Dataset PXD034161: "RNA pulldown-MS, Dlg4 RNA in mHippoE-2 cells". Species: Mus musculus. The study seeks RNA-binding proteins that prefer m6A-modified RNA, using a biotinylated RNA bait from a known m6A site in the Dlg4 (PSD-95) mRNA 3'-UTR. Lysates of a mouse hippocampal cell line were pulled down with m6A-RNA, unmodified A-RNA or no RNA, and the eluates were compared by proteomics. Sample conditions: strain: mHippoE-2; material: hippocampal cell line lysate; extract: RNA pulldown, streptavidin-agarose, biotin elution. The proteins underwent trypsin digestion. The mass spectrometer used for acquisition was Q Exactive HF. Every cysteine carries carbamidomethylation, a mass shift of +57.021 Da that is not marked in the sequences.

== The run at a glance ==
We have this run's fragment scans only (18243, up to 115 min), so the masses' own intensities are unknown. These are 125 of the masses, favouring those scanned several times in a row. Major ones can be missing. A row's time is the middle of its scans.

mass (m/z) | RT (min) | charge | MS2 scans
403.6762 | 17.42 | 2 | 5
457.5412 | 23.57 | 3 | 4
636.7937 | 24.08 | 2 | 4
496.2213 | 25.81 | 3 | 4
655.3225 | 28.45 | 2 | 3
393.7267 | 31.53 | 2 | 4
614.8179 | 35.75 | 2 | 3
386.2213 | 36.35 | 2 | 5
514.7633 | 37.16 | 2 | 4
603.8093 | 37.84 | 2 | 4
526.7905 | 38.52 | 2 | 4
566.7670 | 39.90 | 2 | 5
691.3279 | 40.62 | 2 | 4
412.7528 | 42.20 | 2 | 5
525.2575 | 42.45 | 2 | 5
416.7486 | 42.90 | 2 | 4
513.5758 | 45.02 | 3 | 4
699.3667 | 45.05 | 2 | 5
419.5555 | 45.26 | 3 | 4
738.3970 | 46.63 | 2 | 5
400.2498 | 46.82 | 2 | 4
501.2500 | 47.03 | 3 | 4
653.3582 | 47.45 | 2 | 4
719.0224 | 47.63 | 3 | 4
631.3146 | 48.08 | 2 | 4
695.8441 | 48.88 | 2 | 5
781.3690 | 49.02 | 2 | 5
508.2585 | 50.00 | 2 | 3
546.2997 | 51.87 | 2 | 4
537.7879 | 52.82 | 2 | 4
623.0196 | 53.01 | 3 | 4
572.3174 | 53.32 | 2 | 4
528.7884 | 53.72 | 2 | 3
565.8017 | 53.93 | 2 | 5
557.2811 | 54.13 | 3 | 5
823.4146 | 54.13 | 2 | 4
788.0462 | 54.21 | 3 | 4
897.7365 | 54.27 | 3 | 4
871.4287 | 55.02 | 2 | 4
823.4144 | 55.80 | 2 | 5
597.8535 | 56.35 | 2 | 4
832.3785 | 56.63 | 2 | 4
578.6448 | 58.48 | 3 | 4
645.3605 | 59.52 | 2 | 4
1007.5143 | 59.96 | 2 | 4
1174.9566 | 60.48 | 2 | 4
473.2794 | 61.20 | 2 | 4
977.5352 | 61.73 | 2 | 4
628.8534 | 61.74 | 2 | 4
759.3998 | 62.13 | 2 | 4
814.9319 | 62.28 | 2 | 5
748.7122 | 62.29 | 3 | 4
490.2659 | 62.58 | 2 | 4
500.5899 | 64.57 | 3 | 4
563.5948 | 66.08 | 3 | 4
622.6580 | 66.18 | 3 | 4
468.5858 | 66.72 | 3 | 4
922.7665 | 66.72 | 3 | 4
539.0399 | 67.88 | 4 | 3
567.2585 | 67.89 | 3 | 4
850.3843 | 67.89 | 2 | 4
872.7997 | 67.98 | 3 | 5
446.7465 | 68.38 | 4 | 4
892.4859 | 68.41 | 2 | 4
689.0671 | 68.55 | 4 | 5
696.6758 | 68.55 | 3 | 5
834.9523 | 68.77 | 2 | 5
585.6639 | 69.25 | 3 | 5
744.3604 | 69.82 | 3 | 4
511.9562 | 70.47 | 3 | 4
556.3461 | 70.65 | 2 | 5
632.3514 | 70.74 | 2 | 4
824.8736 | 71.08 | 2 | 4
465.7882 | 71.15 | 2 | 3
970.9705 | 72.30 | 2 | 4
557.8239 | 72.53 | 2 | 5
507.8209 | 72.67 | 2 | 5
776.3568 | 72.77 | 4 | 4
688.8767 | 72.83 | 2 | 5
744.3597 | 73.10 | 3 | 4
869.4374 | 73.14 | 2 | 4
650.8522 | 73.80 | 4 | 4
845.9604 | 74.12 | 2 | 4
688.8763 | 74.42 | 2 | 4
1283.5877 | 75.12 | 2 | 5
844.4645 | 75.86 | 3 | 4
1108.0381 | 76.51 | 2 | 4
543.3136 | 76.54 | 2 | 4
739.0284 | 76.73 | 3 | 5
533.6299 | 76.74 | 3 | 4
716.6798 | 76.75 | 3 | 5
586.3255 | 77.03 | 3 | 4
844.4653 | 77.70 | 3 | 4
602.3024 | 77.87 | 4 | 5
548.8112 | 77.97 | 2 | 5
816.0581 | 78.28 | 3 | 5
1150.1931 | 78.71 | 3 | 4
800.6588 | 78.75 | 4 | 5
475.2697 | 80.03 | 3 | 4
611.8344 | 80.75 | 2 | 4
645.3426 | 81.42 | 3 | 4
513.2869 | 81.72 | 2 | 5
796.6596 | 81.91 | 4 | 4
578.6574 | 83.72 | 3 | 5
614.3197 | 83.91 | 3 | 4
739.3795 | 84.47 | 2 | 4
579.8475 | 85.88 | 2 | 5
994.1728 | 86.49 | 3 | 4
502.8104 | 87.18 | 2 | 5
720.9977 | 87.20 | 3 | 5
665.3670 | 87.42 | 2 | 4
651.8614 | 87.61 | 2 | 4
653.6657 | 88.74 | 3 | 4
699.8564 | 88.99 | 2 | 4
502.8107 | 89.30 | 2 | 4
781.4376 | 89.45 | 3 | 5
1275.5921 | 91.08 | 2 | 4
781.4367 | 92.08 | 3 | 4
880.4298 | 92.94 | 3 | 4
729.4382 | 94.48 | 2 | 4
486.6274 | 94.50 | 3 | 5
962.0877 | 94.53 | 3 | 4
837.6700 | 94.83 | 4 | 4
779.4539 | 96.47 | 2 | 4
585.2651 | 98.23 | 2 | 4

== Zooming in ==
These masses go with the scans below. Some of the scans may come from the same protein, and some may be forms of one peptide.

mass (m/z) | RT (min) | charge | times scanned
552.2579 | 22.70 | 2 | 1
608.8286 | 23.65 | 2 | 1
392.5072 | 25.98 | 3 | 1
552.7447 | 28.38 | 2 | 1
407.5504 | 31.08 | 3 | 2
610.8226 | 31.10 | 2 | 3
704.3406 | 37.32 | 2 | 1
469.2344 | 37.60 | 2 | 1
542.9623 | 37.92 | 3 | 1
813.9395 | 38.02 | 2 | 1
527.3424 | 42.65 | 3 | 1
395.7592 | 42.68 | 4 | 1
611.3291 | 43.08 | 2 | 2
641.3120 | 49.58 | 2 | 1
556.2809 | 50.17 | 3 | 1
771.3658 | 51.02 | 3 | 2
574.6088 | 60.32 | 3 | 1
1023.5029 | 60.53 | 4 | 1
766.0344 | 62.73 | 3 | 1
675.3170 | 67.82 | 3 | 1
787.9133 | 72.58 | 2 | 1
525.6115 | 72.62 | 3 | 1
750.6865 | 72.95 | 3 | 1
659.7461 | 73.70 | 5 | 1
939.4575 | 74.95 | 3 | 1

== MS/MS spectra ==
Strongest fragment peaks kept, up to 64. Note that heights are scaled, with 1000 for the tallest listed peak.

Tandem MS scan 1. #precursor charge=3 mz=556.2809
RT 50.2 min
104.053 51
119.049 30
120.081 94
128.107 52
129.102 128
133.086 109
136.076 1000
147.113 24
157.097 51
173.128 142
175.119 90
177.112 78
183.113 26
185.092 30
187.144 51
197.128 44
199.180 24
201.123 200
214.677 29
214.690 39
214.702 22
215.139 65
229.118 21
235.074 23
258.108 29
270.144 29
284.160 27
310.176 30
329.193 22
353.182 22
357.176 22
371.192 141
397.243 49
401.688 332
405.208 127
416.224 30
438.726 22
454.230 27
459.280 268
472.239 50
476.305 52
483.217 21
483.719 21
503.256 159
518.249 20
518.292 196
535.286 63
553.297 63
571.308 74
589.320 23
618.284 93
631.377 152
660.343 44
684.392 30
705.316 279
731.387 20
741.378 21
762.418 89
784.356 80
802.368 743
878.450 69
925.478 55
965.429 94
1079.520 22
Candidates, best first:
  VTSSITIYPSDSSGPR | 99%
From: Leucine zipper protein 1 (Luzp1, Q8R4U7)
Peak annotations: {"136.076": "Imm-Y", "157.097": "internal PS-CO", "173.128": "a2", "175.119": "y1", "183.113": "b2-H2O", "185.092": "internal PS", "187.144": "internal IT-CO", "197.128": "internal IT-H2O", "201.123": "b2", "215.139": "internal IT", "270.144": "b3-H2O", "329.193": "y3", "357.176": "b4-H2O", "401.688": "y8++", "416.224": "y4", "483.217": "y9++", "483.719": "y9++ isotope", "503.256": "y5", "571.308": "b6-H2O", "589.320": "b6", "618.284": "y6", "684.392": "b7-H2O", "705.316": "y7", "784.356": "y8-H2O", "802.368": "y8", "965.429": "y9"}

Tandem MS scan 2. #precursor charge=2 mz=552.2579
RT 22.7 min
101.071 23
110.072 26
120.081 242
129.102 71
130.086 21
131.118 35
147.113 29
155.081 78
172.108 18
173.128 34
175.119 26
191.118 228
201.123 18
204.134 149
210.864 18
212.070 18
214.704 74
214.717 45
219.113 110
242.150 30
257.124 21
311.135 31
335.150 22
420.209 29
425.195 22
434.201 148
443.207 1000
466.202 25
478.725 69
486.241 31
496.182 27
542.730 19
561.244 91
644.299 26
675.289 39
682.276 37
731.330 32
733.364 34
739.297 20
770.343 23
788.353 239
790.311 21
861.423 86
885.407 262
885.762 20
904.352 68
Candidates, best first:
  FAPGSSHSEGK | 99%
From: Leucine zipper protein 1 (Luzp1, Q8R4U7)
Peak annotations: {"110.072": "Imm-H", "120.081": "Imm-F", "129.102": "y1-H2O", "130.086": "y1-NH3", "147.113": "y1", "155.081": "internal PG", "191.118": "a2", "204.134": "y2", "219.113": "b2", "420.209": "y4", "434.201": "y9-H2O++", "443.207": "y9++", "466.202": "internal PGSSH", "478.725": "y10++", "644.299": "y6", "731.330": "y7", "770.343": "y8-H2O", "788.353": "y8", "885.407": "y9"}

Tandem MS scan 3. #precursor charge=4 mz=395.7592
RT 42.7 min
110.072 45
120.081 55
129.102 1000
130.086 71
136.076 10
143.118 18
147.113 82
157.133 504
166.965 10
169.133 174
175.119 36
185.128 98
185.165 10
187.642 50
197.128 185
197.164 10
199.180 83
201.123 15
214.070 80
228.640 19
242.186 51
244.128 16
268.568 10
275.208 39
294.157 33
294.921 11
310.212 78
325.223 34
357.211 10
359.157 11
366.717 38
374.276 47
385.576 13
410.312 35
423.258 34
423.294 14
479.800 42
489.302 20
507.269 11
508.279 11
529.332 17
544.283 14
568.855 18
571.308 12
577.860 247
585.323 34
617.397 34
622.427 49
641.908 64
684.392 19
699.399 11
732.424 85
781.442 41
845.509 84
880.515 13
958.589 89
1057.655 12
Candidates, best first:
  AIIKPVIIDKDVKK | 99%
From: Leucine zipper protein 1 (Luzp1, Q8R4U7)
Peak annotations: {"129.102": "y1-H2O", "130.086": "y1-NH3", "147.113": "y1", "157.133": "a2", "169.133": "internal PV-CO", "185.128": "b2", "187.642": "y3++", "197.128": "internal PV", "242.186": "internal IK", "244.128": "internal DK", "275.208": "y2", "310.212": "internal PVI", "325.223": "internal KPV", "357.211": "internal IDK", "359.157": "internal DKD", "366.717": "y6++", "374.276": "y3", "385.576": "y10+++", "423.258": "y7++", "423.294": "internal PVII", "479.800": "y8++", "489.302": "y4", "529.332": "y9++", "568.855": "y10-H2O++", "577.860": "y10++", "617.397": "y5", "622.427": "b6", "641.908": "y11++", "732.424": "y6", "845.509": "y7", "958.589": "y8", "1057.655": "y9"}

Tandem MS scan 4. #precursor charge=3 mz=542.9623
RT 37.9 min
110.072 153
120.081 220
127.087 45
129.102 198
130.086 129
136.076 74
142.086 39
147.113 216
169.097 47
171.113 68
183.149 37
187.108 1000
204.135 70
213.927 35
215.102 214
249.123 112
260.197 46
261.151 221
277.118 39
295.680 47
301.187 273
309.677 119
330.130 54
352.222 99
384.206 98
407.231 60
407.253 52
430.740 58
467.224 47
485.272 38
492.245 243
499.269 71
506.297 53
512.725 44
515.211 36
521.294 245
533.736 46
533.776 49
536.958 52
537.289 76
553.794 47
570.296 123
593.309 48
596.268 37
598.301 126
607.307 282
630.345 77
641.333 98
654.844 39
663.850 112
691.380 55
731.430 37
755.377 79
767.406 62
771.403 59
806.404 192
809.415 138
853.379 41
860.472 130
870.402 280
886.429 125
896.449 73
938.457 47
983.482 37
Candidates, best first:
  RIHNPLEHSELPGK | 99%
From: Leucine zipper protein 1 (Luzp1, Q8R4U7)
Peak annotations: {"110.072": "Imm-H", "127.087": "b2-NH3++", "129.102": "y1-H2O", "130.086": "y1-NH3", "147.113": "y1", "187.108": "y2-NH3", "204.135": "y2", "261.151": "b4++", "301.187": "y3", "309.677": "b5++", "384.206": "y7++", "407.253": "b3", "430.740": "b7++", "467.224": "internal LEHS", "499.269": "b8++", "521.294": "b4", "533.776": "b9-H2O++", "536.958": "prec-H2O+++", "537.289": "prec-NH3+++", "553.794": "y10++", "598.301": "b10-H2O++", "607.307": "b10++", "630.345": "y6", "654.844": "b11-H2O++", "663.850": "b11++", "731.430": "b6", "767.406": "y7", "860.472": "b7", "896.449": "y8"}

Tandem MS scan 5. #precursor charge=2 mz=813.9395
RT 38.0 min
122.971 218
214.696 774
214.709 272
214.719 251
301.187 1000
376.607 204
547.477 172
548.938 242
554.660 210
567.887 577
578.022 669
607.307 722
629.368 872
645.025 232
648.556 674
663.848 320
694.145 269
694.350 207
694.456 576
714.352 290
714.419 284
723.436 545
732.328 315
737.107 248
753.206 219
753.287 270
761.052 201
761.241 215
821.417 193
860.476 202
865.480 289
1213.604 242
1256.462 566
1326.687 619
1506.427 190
Same neutral mass as scan 4, at another charge and at about the same time. The peaks in common include that scan's b7, b10++, b11++ and y3.
Candidates, best first:
  RIHNPLEHSELPGK | 60%
  something else | 40%
From: Leucine zipper protein 1 (Luzp1, Q8R4U7), if the peptide is right
Peak annotations: {"301.187": "y3", "607.307": "b10++", "663.848": "b11++", "860.476": "b7", "1213.604": "b10", "1326.687": "b11"}

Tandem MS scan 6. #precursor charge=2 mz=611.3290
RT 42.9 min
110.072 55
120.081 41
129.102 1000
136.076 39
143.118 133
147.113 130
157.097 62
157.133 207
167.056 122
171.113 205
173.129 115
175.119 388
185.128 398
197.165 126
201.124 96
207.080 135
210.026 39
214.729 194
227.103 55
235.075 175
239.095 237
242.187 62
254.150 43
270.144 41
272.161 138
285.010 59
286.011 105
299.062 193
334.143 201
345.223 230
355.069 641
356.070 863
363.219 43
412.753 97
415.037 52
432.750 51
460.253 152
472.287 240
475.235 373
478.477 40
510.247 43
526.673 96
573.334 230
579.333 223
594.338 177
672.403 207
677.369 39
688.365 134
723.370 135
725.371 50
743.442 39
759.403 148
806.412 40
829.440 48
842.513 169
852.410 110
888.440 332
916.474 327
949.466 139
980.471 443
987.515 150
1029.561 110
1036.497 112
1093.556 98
Candidates, best first:
  KISSELEM(ox)LR | 90%
From: Leucine zipper protein 1 (Luzp1, Q8R4U7)
Peak annotations: {"175.119": "y1", "242.187": "b2", "579.333": "prec-CH4SO++", "677.369": "y5", "806.412": "y6", "829.440": "y7-CH4SO", "916.474": "y8-CH4SO", "980.471": "y8", "1029.561": "y9-CH4SO", "1093.556": "y9"}
Probably mixed in: IASPEGQDYLK (2+), giving y1 147.113, b2 185.128, b3 272.161, y6 723.370, y7 852.410, y8 949.466, y9 1036.497

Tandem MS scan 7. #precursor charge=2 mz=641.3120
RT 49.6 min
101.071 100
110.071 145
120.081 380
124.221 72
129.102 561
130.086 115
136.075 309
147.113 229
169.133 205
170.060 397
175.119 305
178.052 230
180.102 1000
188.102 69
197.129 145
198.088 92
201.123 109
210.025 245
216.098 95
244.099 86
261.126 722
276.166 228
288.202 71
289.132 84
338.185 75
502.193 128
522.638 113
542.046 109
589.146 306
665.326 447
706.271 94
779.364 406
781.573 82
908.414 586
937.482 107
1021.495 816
Candidates, best first:
  LM(ox)IENPYETR | 99%
From: Protein unc-119 homolog B (Unc119b, Q8C4B4)
Peak annotations: {"136.075": "Imm-Y", "175.119": "y1", "197.129": "b2-CH4SO", "261.126": "b2", "276.166": "y2", "665.326": "y5", "779.364": "y6", "908.414": "y7", "1021.495": "y8"}

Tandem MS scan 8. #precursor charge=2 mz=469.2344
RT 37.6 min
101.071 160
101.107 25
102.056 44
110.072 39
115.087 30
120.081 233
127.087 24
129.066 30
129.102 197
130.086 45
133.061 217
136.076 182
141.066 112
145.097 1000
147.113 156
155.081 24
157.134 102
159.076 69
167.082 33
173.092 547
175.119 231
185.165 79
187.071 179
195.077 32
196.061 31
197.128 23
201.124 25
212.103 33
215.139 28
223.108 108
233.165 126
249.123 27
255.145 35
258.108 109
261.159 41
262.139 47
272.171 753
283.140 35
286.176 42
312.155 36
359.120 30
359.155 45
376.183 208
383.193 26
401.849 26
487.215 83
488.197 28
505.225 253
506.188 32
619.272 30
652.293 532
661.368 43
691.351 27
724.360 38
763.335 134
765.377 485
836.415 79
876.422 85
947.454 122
Candidates, best first:
  TALFENDK | 99%
From: Leucine zipper protein 1 (Luzp1, Q8R4U7)
Peak annotations: {"101.107": "Imm-K", "102.056": "Imm-E", "120.081": "Imm-F", "129.102": "y1-H2O", "130.086": "y1-NH3", "145.097": "a2", "147.113": "y1", "155.081": "b2-H2O", "173.092": "b2", "233.165": "internal LF-CO", "261.159": "internal LF", "262.139": "y2", "286.176": "b3", "359.120": "internal END", "359.155": "y3-NH3", "376.183": "y3", "383.193": "y6++", "487.215": "y4-H2O", "488.197": "y4-NH3", "505.225": "y4", "506.188": "internal FEND", "652.293": "y5", "765.377": "y6", "836.415": "y7"}

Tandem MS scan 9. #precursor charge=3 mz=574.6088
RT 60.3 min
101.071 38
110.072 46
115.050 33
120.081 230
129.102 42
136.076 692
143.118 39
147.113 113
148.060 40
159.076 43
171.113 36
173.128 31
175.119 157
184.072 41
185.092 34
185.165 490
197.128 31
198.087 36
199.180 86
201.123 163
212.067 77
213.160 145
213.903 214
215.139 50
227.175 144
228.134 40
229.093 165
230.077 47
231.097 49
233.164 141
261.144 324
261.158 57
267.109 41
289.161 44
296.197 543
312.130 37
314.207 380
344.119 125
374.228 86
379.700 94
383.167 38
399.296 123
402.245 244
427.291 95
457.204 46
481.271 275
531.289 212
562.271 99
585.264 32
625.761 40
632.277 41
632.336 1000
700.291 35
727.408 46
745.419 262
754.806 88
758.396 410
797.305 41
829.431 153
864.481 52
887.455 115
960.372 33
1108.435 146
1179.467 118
Candidates, best first:
  NNDLQDNYLTELNR | 99%
From: Leucine zipper protein 1 (Luzp1, Q8R4U7)
Peak annotations: {"101.071": "Imm-Q", "136.076": "Imm-Y", "175.119": "y1", "212.067": "b2-NH3", "229.093": "b2", "289.161": "y2", "344.119": "b3", "402.245": "y3", "457.204": "b4", "531.289": "y4", "585.264": "b5", "632.336": "y5", "700.291": "b6", "727.408": "y6-H2O", "745.419": "y6", "797.305": "b7-NH3", "960.372": "b8-NH3"}

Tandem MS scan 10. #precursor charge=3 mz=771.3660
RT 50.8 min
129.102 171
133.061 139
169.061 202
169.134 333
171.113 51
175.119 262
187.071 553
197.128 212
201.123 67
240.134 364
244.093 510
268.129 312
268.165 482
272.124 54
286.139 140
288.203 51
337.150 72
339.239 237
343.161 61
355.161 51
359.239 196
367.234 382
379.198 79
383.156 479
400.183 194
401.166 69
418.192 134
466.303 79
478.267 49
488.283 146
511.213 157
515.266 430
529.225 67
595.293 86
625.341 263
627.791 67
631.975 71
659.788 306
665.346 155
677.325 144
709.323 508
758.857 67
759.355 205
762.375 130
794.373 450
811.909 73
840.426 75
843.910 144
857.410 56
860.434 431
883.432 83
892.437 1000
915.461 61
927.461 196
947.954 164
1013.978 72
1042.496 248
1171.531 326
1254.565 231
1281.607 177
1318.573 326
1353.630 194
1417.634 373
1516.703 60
Candidates, best first:
  EGVDQPVAVVM(ox)EDSSQHEALR | 99%
From: Leucine zipper protein 1 (Luzp1, Q8R4U7)
Peak annotations: {"169.061": "b2-H2O", "169.134": "internal PV-CO", "171.113": "internal VA", "175.119": "y1", "187.071": "b2", "197.128": "internal PV", "244.093": "internal DQ", "268.129": "b3-H2O", "268.165": "internal PVA", "272.124": "internal GVD", "286.139": "b3", "288.203": "y2", "343.161": "internal VDQ", "359.239": "y3", "367.234": "internal PVAV", "383.156": "b4-H2O", "400.183": "internal GVDQ", "401.166": "b4", "466.303": "internal PVAVV", "488.283": "y4", "511.213": "b5-H2O", "529.225": "b5", "625.341": "y5", "627.791": "y11-CH4SO++", "659.788": "y11++", "677.325": "y12-CH4SO++", "709.323": "y12++", "758.857": "y13++", "762.375": "y14-CH4SO++", "794.373": "y14++", "811.909": "y15-CH4SO++", "840.426": "y7", "843.910": "y15++", "860.434": "y16-CH4SO++", "883.432": "y16-H2O++", "892.437": "y16++", "927.461": "y8", "947.954": "y17-NH3++", "1013.978": "y18++", "1042.496": "y9", "1171.531": "y10", "1254.565": "y11-CH4SO", "1318.573": "y11", "1353.630": "y12-CH4SO", "1417.634": "y12", "1516.703": "y13"}

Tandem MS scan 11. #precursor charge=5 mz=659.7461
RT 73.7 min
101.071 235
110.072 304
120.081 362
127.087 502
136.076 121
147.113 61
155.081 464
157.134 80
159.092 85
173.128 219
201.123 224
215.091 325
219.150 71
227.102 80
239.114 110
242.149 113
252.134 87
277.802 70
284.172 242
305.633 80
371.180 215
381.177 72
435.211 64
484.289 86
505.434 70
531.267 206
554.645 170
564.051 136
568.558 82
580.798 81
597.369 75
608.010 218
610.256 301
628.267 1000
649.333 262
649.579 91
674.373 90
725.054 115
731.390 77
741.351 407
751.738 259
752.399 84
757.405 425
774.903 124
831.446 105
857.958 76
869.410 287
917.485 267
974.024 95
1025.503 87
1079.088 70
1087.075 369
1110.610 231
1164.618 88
Candidates, best first:
  HTSTSNIQVGPPELTAISN(deam)HVSSPLELSIHK | 90%
From: Leucine zipper protein 1 (Luzp1, Q8R4U7)
Peak annotations: {"101.071": "Imm-Q", "110.072": "Imm-H", "127.087": "internal GP-CO", "147.113": "y1", "155.081": "internal GP", "173.128": "internal IS-CO", "201.123": "internal IS", "227.102": "internal PE", "239.114": "b2", "242.149": "internal IQ", "252.134": "internal GPP", "284.172": "y2", "305.633": "b6-H2O++", "371.180": "b7++", "381.177": "internal GPPE", "435.211": "b8++", "484.289": "y4", "597.369": "y5", "610.256": "b6-H2O", "628.267": "b6", "725.054": "y20+++", "731.390": "y13++", "741.351": "b7", "757.405": "y21+++", "774.903": "y14++", "831.446": "y15++", "857.958": "y16-H2O++", "869.410": "b8", "974.024": "y18++", "1025.503": "b10", "1087.075": "y20++", "1110.610": "y10"}

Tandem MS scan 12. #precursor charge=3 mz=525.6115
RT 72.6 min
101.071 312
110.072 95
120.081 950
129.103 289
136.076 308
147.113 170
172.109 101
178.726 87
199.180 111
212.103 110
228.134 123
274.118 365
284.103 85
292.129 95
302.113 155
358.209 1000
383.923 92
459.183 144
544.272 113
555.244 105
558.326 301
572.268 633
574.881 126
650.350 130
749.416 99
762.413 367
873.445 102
Candidates, best first:
  SQENILQGFSLPNK | 90%
From: Leucine zipper protein 1 (Luzp1, Q8R4U7)
Peak annotations: {"101.071": "Imm-Q", "120.081": "Imm-F", "129.103": "y1-H2O", "147.113": "y1", "212.103": "internal PN", "228.134": "internal NI", "274.118": "internal GFS-H2O", "292.129": "internal GFS", "358.209": "y3", "459.183": "b4", "544.272": "a5", "555.244": "b5-NH3", "558.326": "y5", "572.268": "b5", "762.413": "y7", "873.445": "y8-NH3"}

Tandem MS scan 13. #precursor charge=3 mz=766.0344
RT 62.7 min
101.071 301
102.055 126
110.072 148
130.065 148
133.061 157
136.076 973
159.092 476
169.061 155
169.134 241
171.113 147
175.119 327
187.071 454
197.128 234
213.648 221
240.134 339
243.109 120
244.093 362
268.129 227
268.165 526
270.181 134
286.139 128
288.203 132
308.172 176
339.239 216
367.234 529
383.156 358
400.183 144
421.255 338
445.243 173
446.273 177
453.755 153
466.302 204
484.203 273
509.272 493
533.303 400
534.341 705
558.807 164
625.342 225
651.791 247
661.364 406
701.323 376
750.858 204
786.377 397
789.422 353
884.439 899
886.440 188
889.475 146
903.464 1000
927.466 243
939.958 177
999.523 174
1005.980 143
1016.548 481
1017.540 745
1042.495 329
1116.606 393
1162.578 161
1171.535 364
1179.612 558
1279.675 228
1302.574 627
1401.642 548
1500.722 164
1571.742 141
Compared with scan 10, this peptide measures about 15.99 Da lighter. The peaks in common include scan 10's b2, b3, y1, y2, y5, y8, y9 and y10. Moved by the same mass, divided by the ion's charge: that scan's y11 to 1302.574, y11++ to 651.791, y12 to 1401.642, y12++ to 701.323, y13 to 1500.722.
Candidates, best first:
  EGVDQPVAVVMEDSSQHEALR | 99%
From: Leucine zipper protein 1 (Luzp1, Q8R4U7)
Peak annotations: {"101.071": "Imm-Q", "102.055": "a1", "110.072": "Imm-H", "169.061": "b2-H2O", "175.119": "y1", "187.071": "b2", "268.129": "b3-H2O", "268.165": "internal PVA", "270.181": "internal VAV", "286.139": "b3", "288.203": "y2", "367.234": "internal PVAV", "383.156": "b4-H2O", "400.183": "internal GVDQ", "466.302": "internal PVAVV", "625.342": "y5", "651.791": "y11++", "701.323": "y12++", "750.858": "y13++", "786.377": "y14++", "884.439": "y16++", "927.466": "y8", "939.958": "y17-NH3++", "1005.980": "y18++", "1042.495": "y9", "1171.535": "y10", "1302.574": "y11", "1401.642": "y12", "1500.722": "y13", "1571.742": "y14"}
Probably mixed in: IGHLLPEEQVYLNQQSGTIR (3+), giving b2 171.113, b3 308.172, b4 421.255, y4 446.273, y5 533.303, b5 534.341, y6 661.364, y7 789.422, b8 889.475, y8 903.464, y9 1016.548, b9 1017.540, b10 1116.606, y10 1179.612, b11 1279.675

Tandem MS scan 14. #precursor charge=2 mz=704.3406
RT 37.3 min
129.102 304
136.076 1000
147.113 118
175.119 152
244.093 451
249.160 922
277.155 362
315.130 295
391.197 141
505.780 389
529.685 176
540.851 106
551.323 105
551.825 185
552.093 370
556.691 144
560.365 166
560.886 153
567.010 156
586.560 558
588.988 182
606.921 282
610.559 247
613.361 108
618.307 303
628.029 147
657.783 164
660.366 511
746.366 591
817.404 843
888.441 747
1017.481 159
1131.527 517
Candidates, best first:
  YLNEAAGAAAEEAK | 99%
From: 5'-3' exoribonuclease 1 (Xrn1, P97789)
Peak annotations: {"129.102": "y1-H2O", "136.076": "Imm-Y", "147.113": "y1", "244.093": "internal NE", "249.160": "a2", "277.155": "b2", "315.130": "internal NEA", "391.197": "b3", "618.307": "y6", "746.366": "y8", "817.404": "y9", "888.441": "y10", "1017.481": "y11", "1131.527": "y12"}

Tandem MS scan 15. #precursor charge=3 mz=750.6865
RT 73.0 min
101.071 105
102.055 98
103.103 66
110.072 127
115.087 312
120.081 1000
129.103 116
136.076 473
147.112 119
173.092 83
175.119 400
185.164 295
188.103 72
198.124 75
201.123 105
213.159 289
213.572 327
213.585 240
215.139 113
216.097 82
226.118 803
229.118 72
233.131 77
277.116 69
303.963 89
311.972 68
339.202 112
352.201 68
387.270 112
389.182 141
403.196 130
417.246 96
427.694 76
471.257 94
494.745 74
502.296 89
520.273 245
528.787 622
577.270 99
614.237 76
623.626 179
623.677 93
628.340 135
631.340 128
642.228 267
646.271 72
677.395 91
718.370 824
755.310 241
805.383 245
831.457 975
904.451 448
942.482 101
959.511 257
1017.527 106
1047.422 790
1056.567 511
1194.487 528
Candidates, best first:
  NTCEHIYEFPQLSEDVIR | 99%
From: Protein unc-119 homolog B (Unc119b, Q8C4B4)
Peak annotations: {"101.071": "Imm-Q", "102.055": "Imm-E", "110.072": "Imm-H", "120.081": "Imm-F", "136.076": "Imm-Y", "175.119": "y1", "185.164": "internal VI-CO", "188.103": "a2", "198.124": "internal PQ-CO", "201.123": "internal LS", "213.159": "internal VI", "216.097": "b2", "226.118": "internal PQ", "277.116": "internal EF", "339.202": "internal PQL", "387.270": "y3", "471.257": "y8-H2O++", "502.296": "y4", "520.273": "y9-NH3++", "528.787": "y9++", "614.237": "a5", "631.340": "y5", "642.228": "b5", "646.271": "b10++", "718.370": "y6", "755.310": "b6", "831.457": "y7", "942.482": "y8-NH3", "959.511": "y8", "1047.422": "b8", "1056.567": "y9", "1194.487": "b9"}

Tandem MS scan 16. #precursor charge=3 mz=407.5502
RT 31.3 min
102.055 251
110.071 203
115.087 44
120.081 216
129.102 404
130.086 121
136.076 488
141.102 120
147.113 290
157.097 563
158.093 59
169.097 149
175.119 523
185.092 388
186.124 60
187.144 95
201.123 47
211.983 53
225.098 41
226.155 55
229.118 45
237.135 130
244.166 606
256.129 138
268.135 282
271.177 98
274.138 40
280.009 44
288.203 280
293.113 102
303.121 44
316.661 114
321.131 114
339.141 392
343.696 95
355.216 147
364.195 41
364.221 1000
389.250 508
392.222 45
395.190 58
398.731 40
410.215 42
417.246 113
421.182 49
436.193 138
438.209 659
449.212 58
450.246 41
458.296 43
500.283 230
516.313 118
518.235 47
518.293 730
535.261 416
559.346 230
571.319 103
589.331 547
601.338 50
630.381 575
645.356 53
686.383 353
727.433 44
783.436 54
Candidates, best first:
  NSHVPPAETIR | 99%
From: Leucine zipper protein 1 (Luzp1, Q8R4U7)
Peak annotations: {"102.055": "Imm-E", "110.071": "Imm-H", "141.102": "internal PA-CO", "158.093": "y1-NH3", "169.097": "internal PA", "175.119": "y1", "186.124": "y3-H2O++", "225.098": "internal SH", "237.135": "internal HV", "268.135": "b5++", "271.177": "y2-NH3", "288.203": "y2", "316.661": "b6++", "321.131": "b3-H2O", "339.141": "b3", "343.696": "y6++", "389.250": "y3", "392.222": "y7++", "395.190": "internal PPAE", "410.215": "a4", "421.182": "b4-NH3", "438.209": "b4", "500.283": "y4-H2O", "518.235": "b5-NH3", "518.293": "y4", "535.261": "b5", "571.319": "y5-H2O", "589.331": "y5", "686.383": "y6", "783.436": "y7"}

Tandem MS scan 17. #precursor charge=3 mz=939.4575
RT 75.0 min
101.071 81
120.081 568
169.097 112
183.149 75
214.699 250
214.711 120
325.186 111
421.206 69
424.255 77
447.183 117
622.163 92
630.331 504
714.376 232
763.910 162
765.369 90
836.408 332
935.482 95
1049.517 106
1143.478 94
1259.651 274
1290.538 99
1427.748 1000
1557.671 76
Candidates, best first:
  LSDASPAEDEQFVPAPLNVAETSSSVR | 90%
From: Kinectin (Ktn1, Q61595)
Peak annotations: {"101.071": "Imm-Q", "120.081": "Imm-F", "169.097": "internal PA", "325.186": "internal PLN", "424.255": "internal PLNV", "630.331": "y12++", "714.376": "y14++", "763.910": "y15++", "765.369": "y7", "836.408": "y8", "935.482": "y9", "1049.517": "y10", "1143.478": "b11", "1259.651": "y12", "1290.538": "b12", "1427.748": "y14"}

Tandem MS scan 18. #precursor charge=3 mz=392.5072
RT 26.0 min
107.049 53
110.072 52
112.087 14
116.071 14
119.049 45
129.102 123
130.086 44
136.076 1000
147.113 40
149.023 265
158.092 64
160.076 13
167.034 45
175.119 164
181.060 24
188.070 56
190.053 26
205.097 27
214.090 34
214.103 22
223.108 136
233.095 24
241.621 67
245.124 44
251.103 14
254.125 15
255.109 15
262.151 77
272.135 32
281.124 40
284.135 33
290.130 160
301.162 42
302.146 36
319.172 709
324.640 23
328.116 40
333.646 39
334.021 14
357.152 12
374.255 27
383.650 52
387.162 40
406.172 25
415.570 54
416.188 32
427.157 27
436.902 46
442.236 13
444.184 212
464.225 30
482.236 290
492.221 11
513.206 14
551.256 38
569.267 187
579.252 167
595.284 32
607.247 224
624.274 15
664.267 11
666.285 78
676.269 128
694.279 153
Candidates, best first:
  DRDGYSYGSR | 99%
From: Serine/arginine-rich splicing factor 6 (Srsf6, Q3TWW8)
Peak annotations: {"112.087": "Imm-R-NH3", "136.076": "Imm-Y", "158.092": "y1-NH3", "175.119": "y1", "223.108": "internal YS-CO", "241.621": "y4++", "245.124": "y2-NH3", "251.103": "internal YS", "254.125": "b2-H2O", "255.109": "b2-NH3", "262.151": "y2", "272.135": "b2", "301.162": "y3-H2O", "302.146": "y3-NH3", "319.172": "y3", "387.162": "b3", "416.188": "a4", "427.157": "b4-NH3", "444.184": "b4", "464.225": "y4-H2O", "482.236": "y4", "492.221": "internal RDGY", "551.256": "y5-H2O", "569.267": "y5", "579.252": "a5", "607.247": "b5", "666.285": "a6", "676.269": "b6-H2O", "694.279": "b6"}

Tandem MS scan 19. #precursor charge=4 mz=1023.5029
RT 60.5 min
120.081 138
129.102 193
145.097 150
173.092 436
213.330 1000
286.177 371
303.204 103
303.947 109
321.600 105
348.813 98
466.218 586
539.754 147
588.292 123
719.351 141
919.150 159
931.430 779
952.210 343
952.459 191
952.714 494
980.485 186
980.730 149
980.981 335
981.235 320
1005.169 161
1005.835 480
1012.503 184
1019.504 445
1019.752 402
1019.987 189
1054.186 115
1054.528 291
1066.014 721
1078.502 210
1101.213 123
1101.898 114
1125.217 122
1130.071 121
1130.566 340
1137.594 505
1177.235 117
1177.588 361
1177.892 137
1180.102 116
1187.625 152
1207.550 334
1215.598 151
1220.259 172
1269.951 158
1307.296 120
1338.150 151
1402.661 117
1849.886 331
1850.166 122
Candidates, best first:
  TALFENDKNAAIENDSVKPTRPSSNAIEFPDANCAGVK | 90%
From: Leucine zipper protein 1 (Luzp1, Q8R4U7)
Peak annotations: {"120.081": "Imm-F", "129.102": "y1-H2O", "145.097": "a2", "173.092": "b2", "286.177": "b3", "303.204": "y3", "466.218": "y9++", "539.754": "y10++", "588.292": "b11++", "719.351": "y7", "931.430": "y9", "952.210": "y35++++", "952.459": "y35++++ isotope", "952.714": "y35++++ 2nd isotope", "980.485": "y36++++", "980.730": "y36++++ isotope", "980.981": "b18++", "1005.169": "b28+++", "1054.186": "b29+++", "1054.528": "b29+++ isotope", "1066.014": "y20++", "1078.502": "y10", "1130.071": "y21++", "1177.235": "y33+++", "1207.550": "y11", "1220.259": "y34+++"}

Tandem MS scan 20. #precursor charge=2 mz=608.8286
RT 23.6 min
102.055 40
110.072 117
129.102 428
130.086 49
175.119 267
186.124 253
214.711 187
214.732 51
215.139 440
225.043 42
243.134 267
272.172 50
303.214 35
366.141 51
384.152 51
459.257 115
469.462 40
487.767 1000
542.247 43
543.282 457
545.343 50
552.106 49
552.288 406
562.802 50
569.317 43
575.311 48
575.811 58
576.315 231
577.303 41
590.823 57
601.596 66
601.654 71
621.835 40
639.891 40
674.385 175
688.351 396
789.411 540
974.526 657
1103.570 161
Candidates, best first:
  IEGKDEEIKR | 99%
From: Leucine zipper protein 1 (Luzp1, Q8R4U7)
Peak annotations: {"102.055": "Imm-E", "175.119": "y1", "186.124": "internal GK", "215.139": "a2", "243.134": "b2", "303.214": "y2", "459.257": "y7++", "487.767": "y8++", "543.282": "b5", "545.343": "y4", "552.288": "y9++", "674.385": "y5", "789.411": "y6", "974.526": "y8", "1103.570": "y9"}

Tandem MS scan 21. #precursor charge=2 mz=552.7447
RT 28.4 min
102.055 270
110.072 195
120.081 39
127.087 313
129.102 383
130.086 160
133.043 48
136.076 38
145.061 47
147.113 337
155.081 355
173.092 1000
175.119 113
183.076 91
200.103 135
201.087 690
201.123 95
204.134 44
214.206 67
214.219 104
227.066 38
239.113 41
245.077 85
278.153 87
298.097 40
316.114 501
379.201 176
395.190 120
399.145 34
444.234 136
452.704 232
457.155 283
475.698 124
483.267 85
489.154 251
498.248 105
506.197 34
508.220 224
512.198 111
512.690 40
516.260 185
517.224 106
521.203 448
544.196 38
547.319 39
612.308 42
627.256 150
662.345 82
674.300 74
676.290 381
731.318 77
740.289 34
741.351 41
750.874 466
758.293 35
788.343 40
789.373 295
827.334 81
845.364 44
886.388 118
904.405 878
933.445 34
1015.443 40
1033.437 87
Candidates, best first:
  AEDLCHTMK | 99%
From: Leucine zipper protein 1 (Luzp1, Q8R4U7)
Peak annotations: {"102.055": "Imm-E", "110.072": "Imm-H", "129.102": "y1-H2O", "130.086": "y1-NH3", "133.043": "Imm-C(cam)", "147.113": "y1", "173.092": "a2", "183.076": "b2-H2O", "201.087": "b2", "227.066": "internal ED-H2O", "239.113": "internal HT", "245.077": "internal ED", "278.153": "y2", "298.097": "internal CH", "316.114": "b3", "379.201": "y3", "395.190": "y6++", "399.145": "internal CHT", "452.704": "y7++", "498.248": "y4-H2O", "508.220": "y8-H2O++", "516.260": "y4", "517.224": "y8++", "676.290": "y5", "789.373": "y6", "827.334": "b7", "886.388": "y7-H2O", "904.405": "y7", "1033.437": "y8"}

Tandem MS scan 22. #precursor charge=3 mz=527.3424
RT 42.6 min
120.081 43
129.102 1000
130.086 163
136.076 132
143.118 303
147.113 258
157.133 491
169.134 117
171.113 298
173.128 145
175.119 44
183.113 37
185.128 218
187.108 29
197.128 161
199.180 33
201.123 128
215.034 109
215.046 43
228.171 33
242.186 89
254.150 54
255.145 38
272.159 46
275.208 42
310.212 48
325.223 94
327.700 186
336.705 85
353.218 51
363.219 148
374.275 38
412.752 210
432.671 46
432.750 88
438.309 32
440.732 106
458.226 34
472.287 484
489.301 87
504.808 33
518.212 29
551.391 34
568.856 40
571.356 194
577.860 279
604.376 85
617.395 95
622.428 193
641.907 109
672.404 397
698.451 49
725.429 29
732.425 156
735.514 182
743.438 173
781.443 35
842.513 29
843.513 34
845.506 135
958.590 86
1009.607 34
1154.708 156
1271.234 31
The same neutral mass as scan 3, at another charge and at about the same time. Recurring here: scan 3's y3, y4, y5, y6, y7, y8, y10++ and y11++.
Candidates, best first:
  AIIKPVIIDKDVKK | 99%
From: Leucine zipper protein 1 (Luzp1, Q8R4U7)
Peak annotations: {"129.102": "y1-H2O", "130.086": "y1-NH3", "147.113": "y1", "157.133": "a2", "185.128": "b2", "275.208": "y2", "310.212": "internal PVI", "325.223": "internal KPV", "374.275": "y3", "438.309": "internal IKPV", "458.226": "internal DKDV", "489.301": "y4", "568.856": "y10-H2O++", "577.860": "y10++", "617.395": "y5", "622.428": "b6", "641.907": "y11++", "698.451": "y12++", "732.425": "y6", "735.514": "b7", "845.506": "y7", "958.590": "y8", "1154.708": "y10"}

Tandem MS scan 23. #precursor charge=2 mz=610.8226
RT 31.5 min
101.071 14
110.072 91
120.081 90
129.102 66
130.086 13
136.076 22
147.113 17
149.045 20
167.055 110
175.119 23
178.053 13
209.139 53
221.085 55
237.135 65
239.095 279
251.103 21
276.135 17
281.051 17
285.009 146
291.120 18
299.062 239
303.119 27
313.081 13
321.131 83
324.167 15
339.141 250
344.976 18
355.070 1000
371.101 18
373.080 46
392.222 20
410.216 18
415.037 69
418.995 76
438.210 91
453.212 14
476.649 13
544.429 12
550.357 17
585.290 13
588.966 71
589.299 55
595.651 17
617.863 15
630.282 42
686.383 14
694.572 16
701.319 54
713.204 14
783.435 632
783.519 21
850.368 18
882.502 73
The same neutral mass as scan 16, in a different charge state and at about the same time. Shared peaks include scan 16's b3, b4, y1, y6, y7 and y7++.
Candidates, best first:
  NSHVPPAETIR | 90%
From: Leucine zipper protein 1 (Luzp1, Q8R4U7)
Peak annotations: {"110.072": "Imm-H", "175.119": "y1", "321.131": "b3-H2O", "324.167": "internal SHV", "339.141": "b3", "392.222": "y7++", "410.216": "a4", "438.210": "b4", "686.383": "y6", "783.435": "y7", "882.502": "y8"}

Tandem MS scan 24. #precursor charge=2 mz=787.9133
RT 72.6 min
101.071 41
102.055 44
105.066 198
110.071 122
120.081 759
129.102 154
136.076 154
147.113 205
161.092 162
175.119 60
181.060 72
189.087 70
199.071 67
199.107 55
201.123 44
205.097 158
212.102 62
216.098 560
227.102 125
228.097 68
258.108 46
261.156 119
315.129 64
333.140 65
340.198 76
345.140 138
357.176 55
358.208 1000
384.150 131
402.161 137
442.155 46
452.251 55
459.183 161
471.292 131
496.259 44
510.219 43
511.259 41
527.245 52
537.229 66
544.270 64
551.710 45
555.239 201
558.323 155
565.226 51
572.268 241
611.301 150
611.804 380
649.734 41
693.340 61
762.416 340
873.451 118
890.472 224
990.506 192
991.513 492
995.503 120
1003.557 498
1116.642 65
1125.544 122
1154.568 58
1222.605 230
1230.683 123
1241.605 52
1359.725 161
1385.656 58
The same neutral mass as scan 12, in a different charge state and at about the same time. The peaks in common include that scan's b4, b5, y1, y3, y5 and y7.
Candidates, best first:
  SQENILQGFSLPNK | 99%
From: Leucine zipper protein 1 (Luzp1, Q8R4U7)
Peak annotations: {"101.071": "Imm-Q", "102.055": "Imm-E", "120.081": "Imm-F", "129.102": "y1-H2O", "147.113": "y1", "199.071": "b2-NH3", "201.123": "internal SL", "205.097": "internal GF", "212.102": "internal PN", "216.098": "b2", "258.108": "internal QE", "261.156": "y2", "340.198": "y3-H2O", "345.140": "b3", "357.176": "internal ENI", "358.208": "y3", "442.155": "b4-NH3", "459.183": "b4", "471.292": "y4", "544.270": "a5", "555.239": "b5-NH3", "558.323": "y5", "572.268": "b5", "762.416": "y7", "873.451": "y8-NH3", "890.472": "y8", "1003.557": "y9", "1116.642": "y10", "1230.683": "y11", "1359.725": "y12"}

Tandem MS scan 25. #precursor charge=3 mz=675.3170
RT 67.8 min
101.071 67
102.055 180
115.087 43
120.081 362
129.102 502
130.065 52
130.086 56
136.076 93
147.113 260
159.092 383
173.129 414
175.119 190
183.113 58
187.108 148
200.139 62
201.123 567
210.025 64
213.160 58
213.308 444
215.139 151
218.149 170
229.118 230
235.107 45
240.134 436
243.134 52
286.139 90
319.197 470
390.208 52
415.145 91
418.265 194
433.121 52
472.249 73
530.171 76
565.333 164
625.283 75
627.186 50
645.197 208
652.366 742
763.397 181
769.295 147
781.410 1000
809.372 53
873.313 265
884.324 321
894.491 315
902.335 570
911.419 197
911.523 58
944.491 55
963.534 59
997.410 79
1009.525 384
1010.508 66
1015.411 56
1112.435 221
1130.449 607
Candidates, best first:
  EKPDSDDDLDIESFVTAK | 99%
From: Leucine zipper protein 1 (Luzp1, Q8R4U7)
Peak annotations: {"102.055": "a1", "120.081": "Imm-F", "129.102": "y1-H2O", "130.086": "y1-NH3", "147.113": "y1", "200.139": "y2-H2O", "201.123": "y2-NH3", "215.139": "internal IE-CO", "218.149": "y2", "229.118": "internal DL", "235.107": "internal SF", "240.134": "b2-H2O", "243.134": "internal IE", "319.197": "y3", "415.145": "internal PDSD", "418.265": "y4", "433.121": "internal DSDD", "530.171": "internal PDSDD", "565.333": "y5", "645.197": "internal PDSDDD", "652.366": "y6", "763.397": "y7-H2O", "769.295": "b7-H2O", "781.410": "y7", "884.324": "b8-H2O", "894.491": "y8", "902.335": "b8", "997.410": "b9-H2O", "1009.525": "y9", "1015.411": "b9", "1112.435": "b10-H2O", "1130.449": "b10"}

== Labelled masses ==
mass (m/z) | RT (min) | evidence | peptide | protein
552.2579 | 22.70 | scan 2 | FAPGSSHSEGK | Luzp1
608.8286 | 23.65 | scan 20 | IEGKDEEIKR | Luzp1
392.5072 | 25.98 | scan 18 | DRDGYSYGSR | Srsf6
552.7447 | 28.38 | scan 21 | AEDLCHTMK | Luzp1
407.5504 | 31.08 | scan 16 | NSHVPPAETIR | Luzp1
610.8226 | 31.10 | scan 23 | NSHVPPAETIR | Luzp1
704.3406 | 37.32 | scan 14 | YLNEAAGAAAEEAK | Xrn1
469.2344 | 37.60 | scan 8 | TALFENDK | Luzp1
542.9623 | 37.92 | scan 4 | RIHNPLEHSELPGK | Luzp1
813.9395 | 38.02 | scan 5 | RIHNPLEHSELPGK (uncertain) | Luzp1, if the peptide is right
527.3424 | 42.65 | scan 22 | AIIKPVIIDKDVKK | Luzp1
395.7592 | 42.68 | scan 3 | AIIKPVIIDKDVKK | Luzp1
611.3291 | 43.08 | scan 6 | KISSELEM(ox)LR | Luzp1
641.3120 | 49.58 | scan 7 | LM(ox)IENPYETR | Unc119b
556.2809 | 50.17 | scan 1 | VTSSITIYPSDSSGPR | Luzp1
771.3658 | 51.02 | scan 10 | EGVDQPVAVVM(ox)EDSSQHEALR | Luzp1
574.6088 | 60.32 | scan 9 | NNDLQDNYLTELNR | Luzp1
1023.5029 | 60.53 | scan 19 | TALFENDKNAAIENDSVKPTRPSSNAIEFPDANCAGVK | Luzp1
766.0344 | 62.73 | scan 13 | EGVDQPVAVVMEDSSQHEALR | Luzp1
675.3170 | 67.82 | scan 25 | EKPDSDDDLDIESFVTAK | Luzp1
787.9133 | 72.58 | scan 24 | SQENILQGFSLPNK | Luzp1
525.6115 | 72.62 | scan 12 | SQENILQGFSLPNK | Luzp1
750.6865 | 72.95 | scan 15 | NTCEHIYEFPQLSEDVIR | Unc119b
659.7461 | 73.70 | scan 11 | HTSTSNIQVGPPELTAISN(deam)HVSSPLELSIHK | Luzp1
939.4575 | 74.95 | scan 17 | LSDASPAEDEQFVPAPLNVAETSSSVR | Ktn1

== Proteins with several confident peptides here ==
- Scans 1, 2, 3, 4, 6, 8, 9, 10, 11, 12, 13, 16, 19, 20, 21, 22, 23, 24 and 25: 15 peptides of Leucine zipper protein 1 (Luzp1, Q8R4U7). These scans cover residues 75-93, 150-159, 320-333, 456-466, 612-646, 656-673, 703-740, 755-768, 793-808, 819-849, 891-901 and 1030-1043 of its 1068 residues. Scan 5 may belong here too.
- Scans 7 and 15: 2 peptides of Protein unc-119 homolog B (Unc119b, Q8C4B4). These scans cover residues 199-226 of its 251 residues.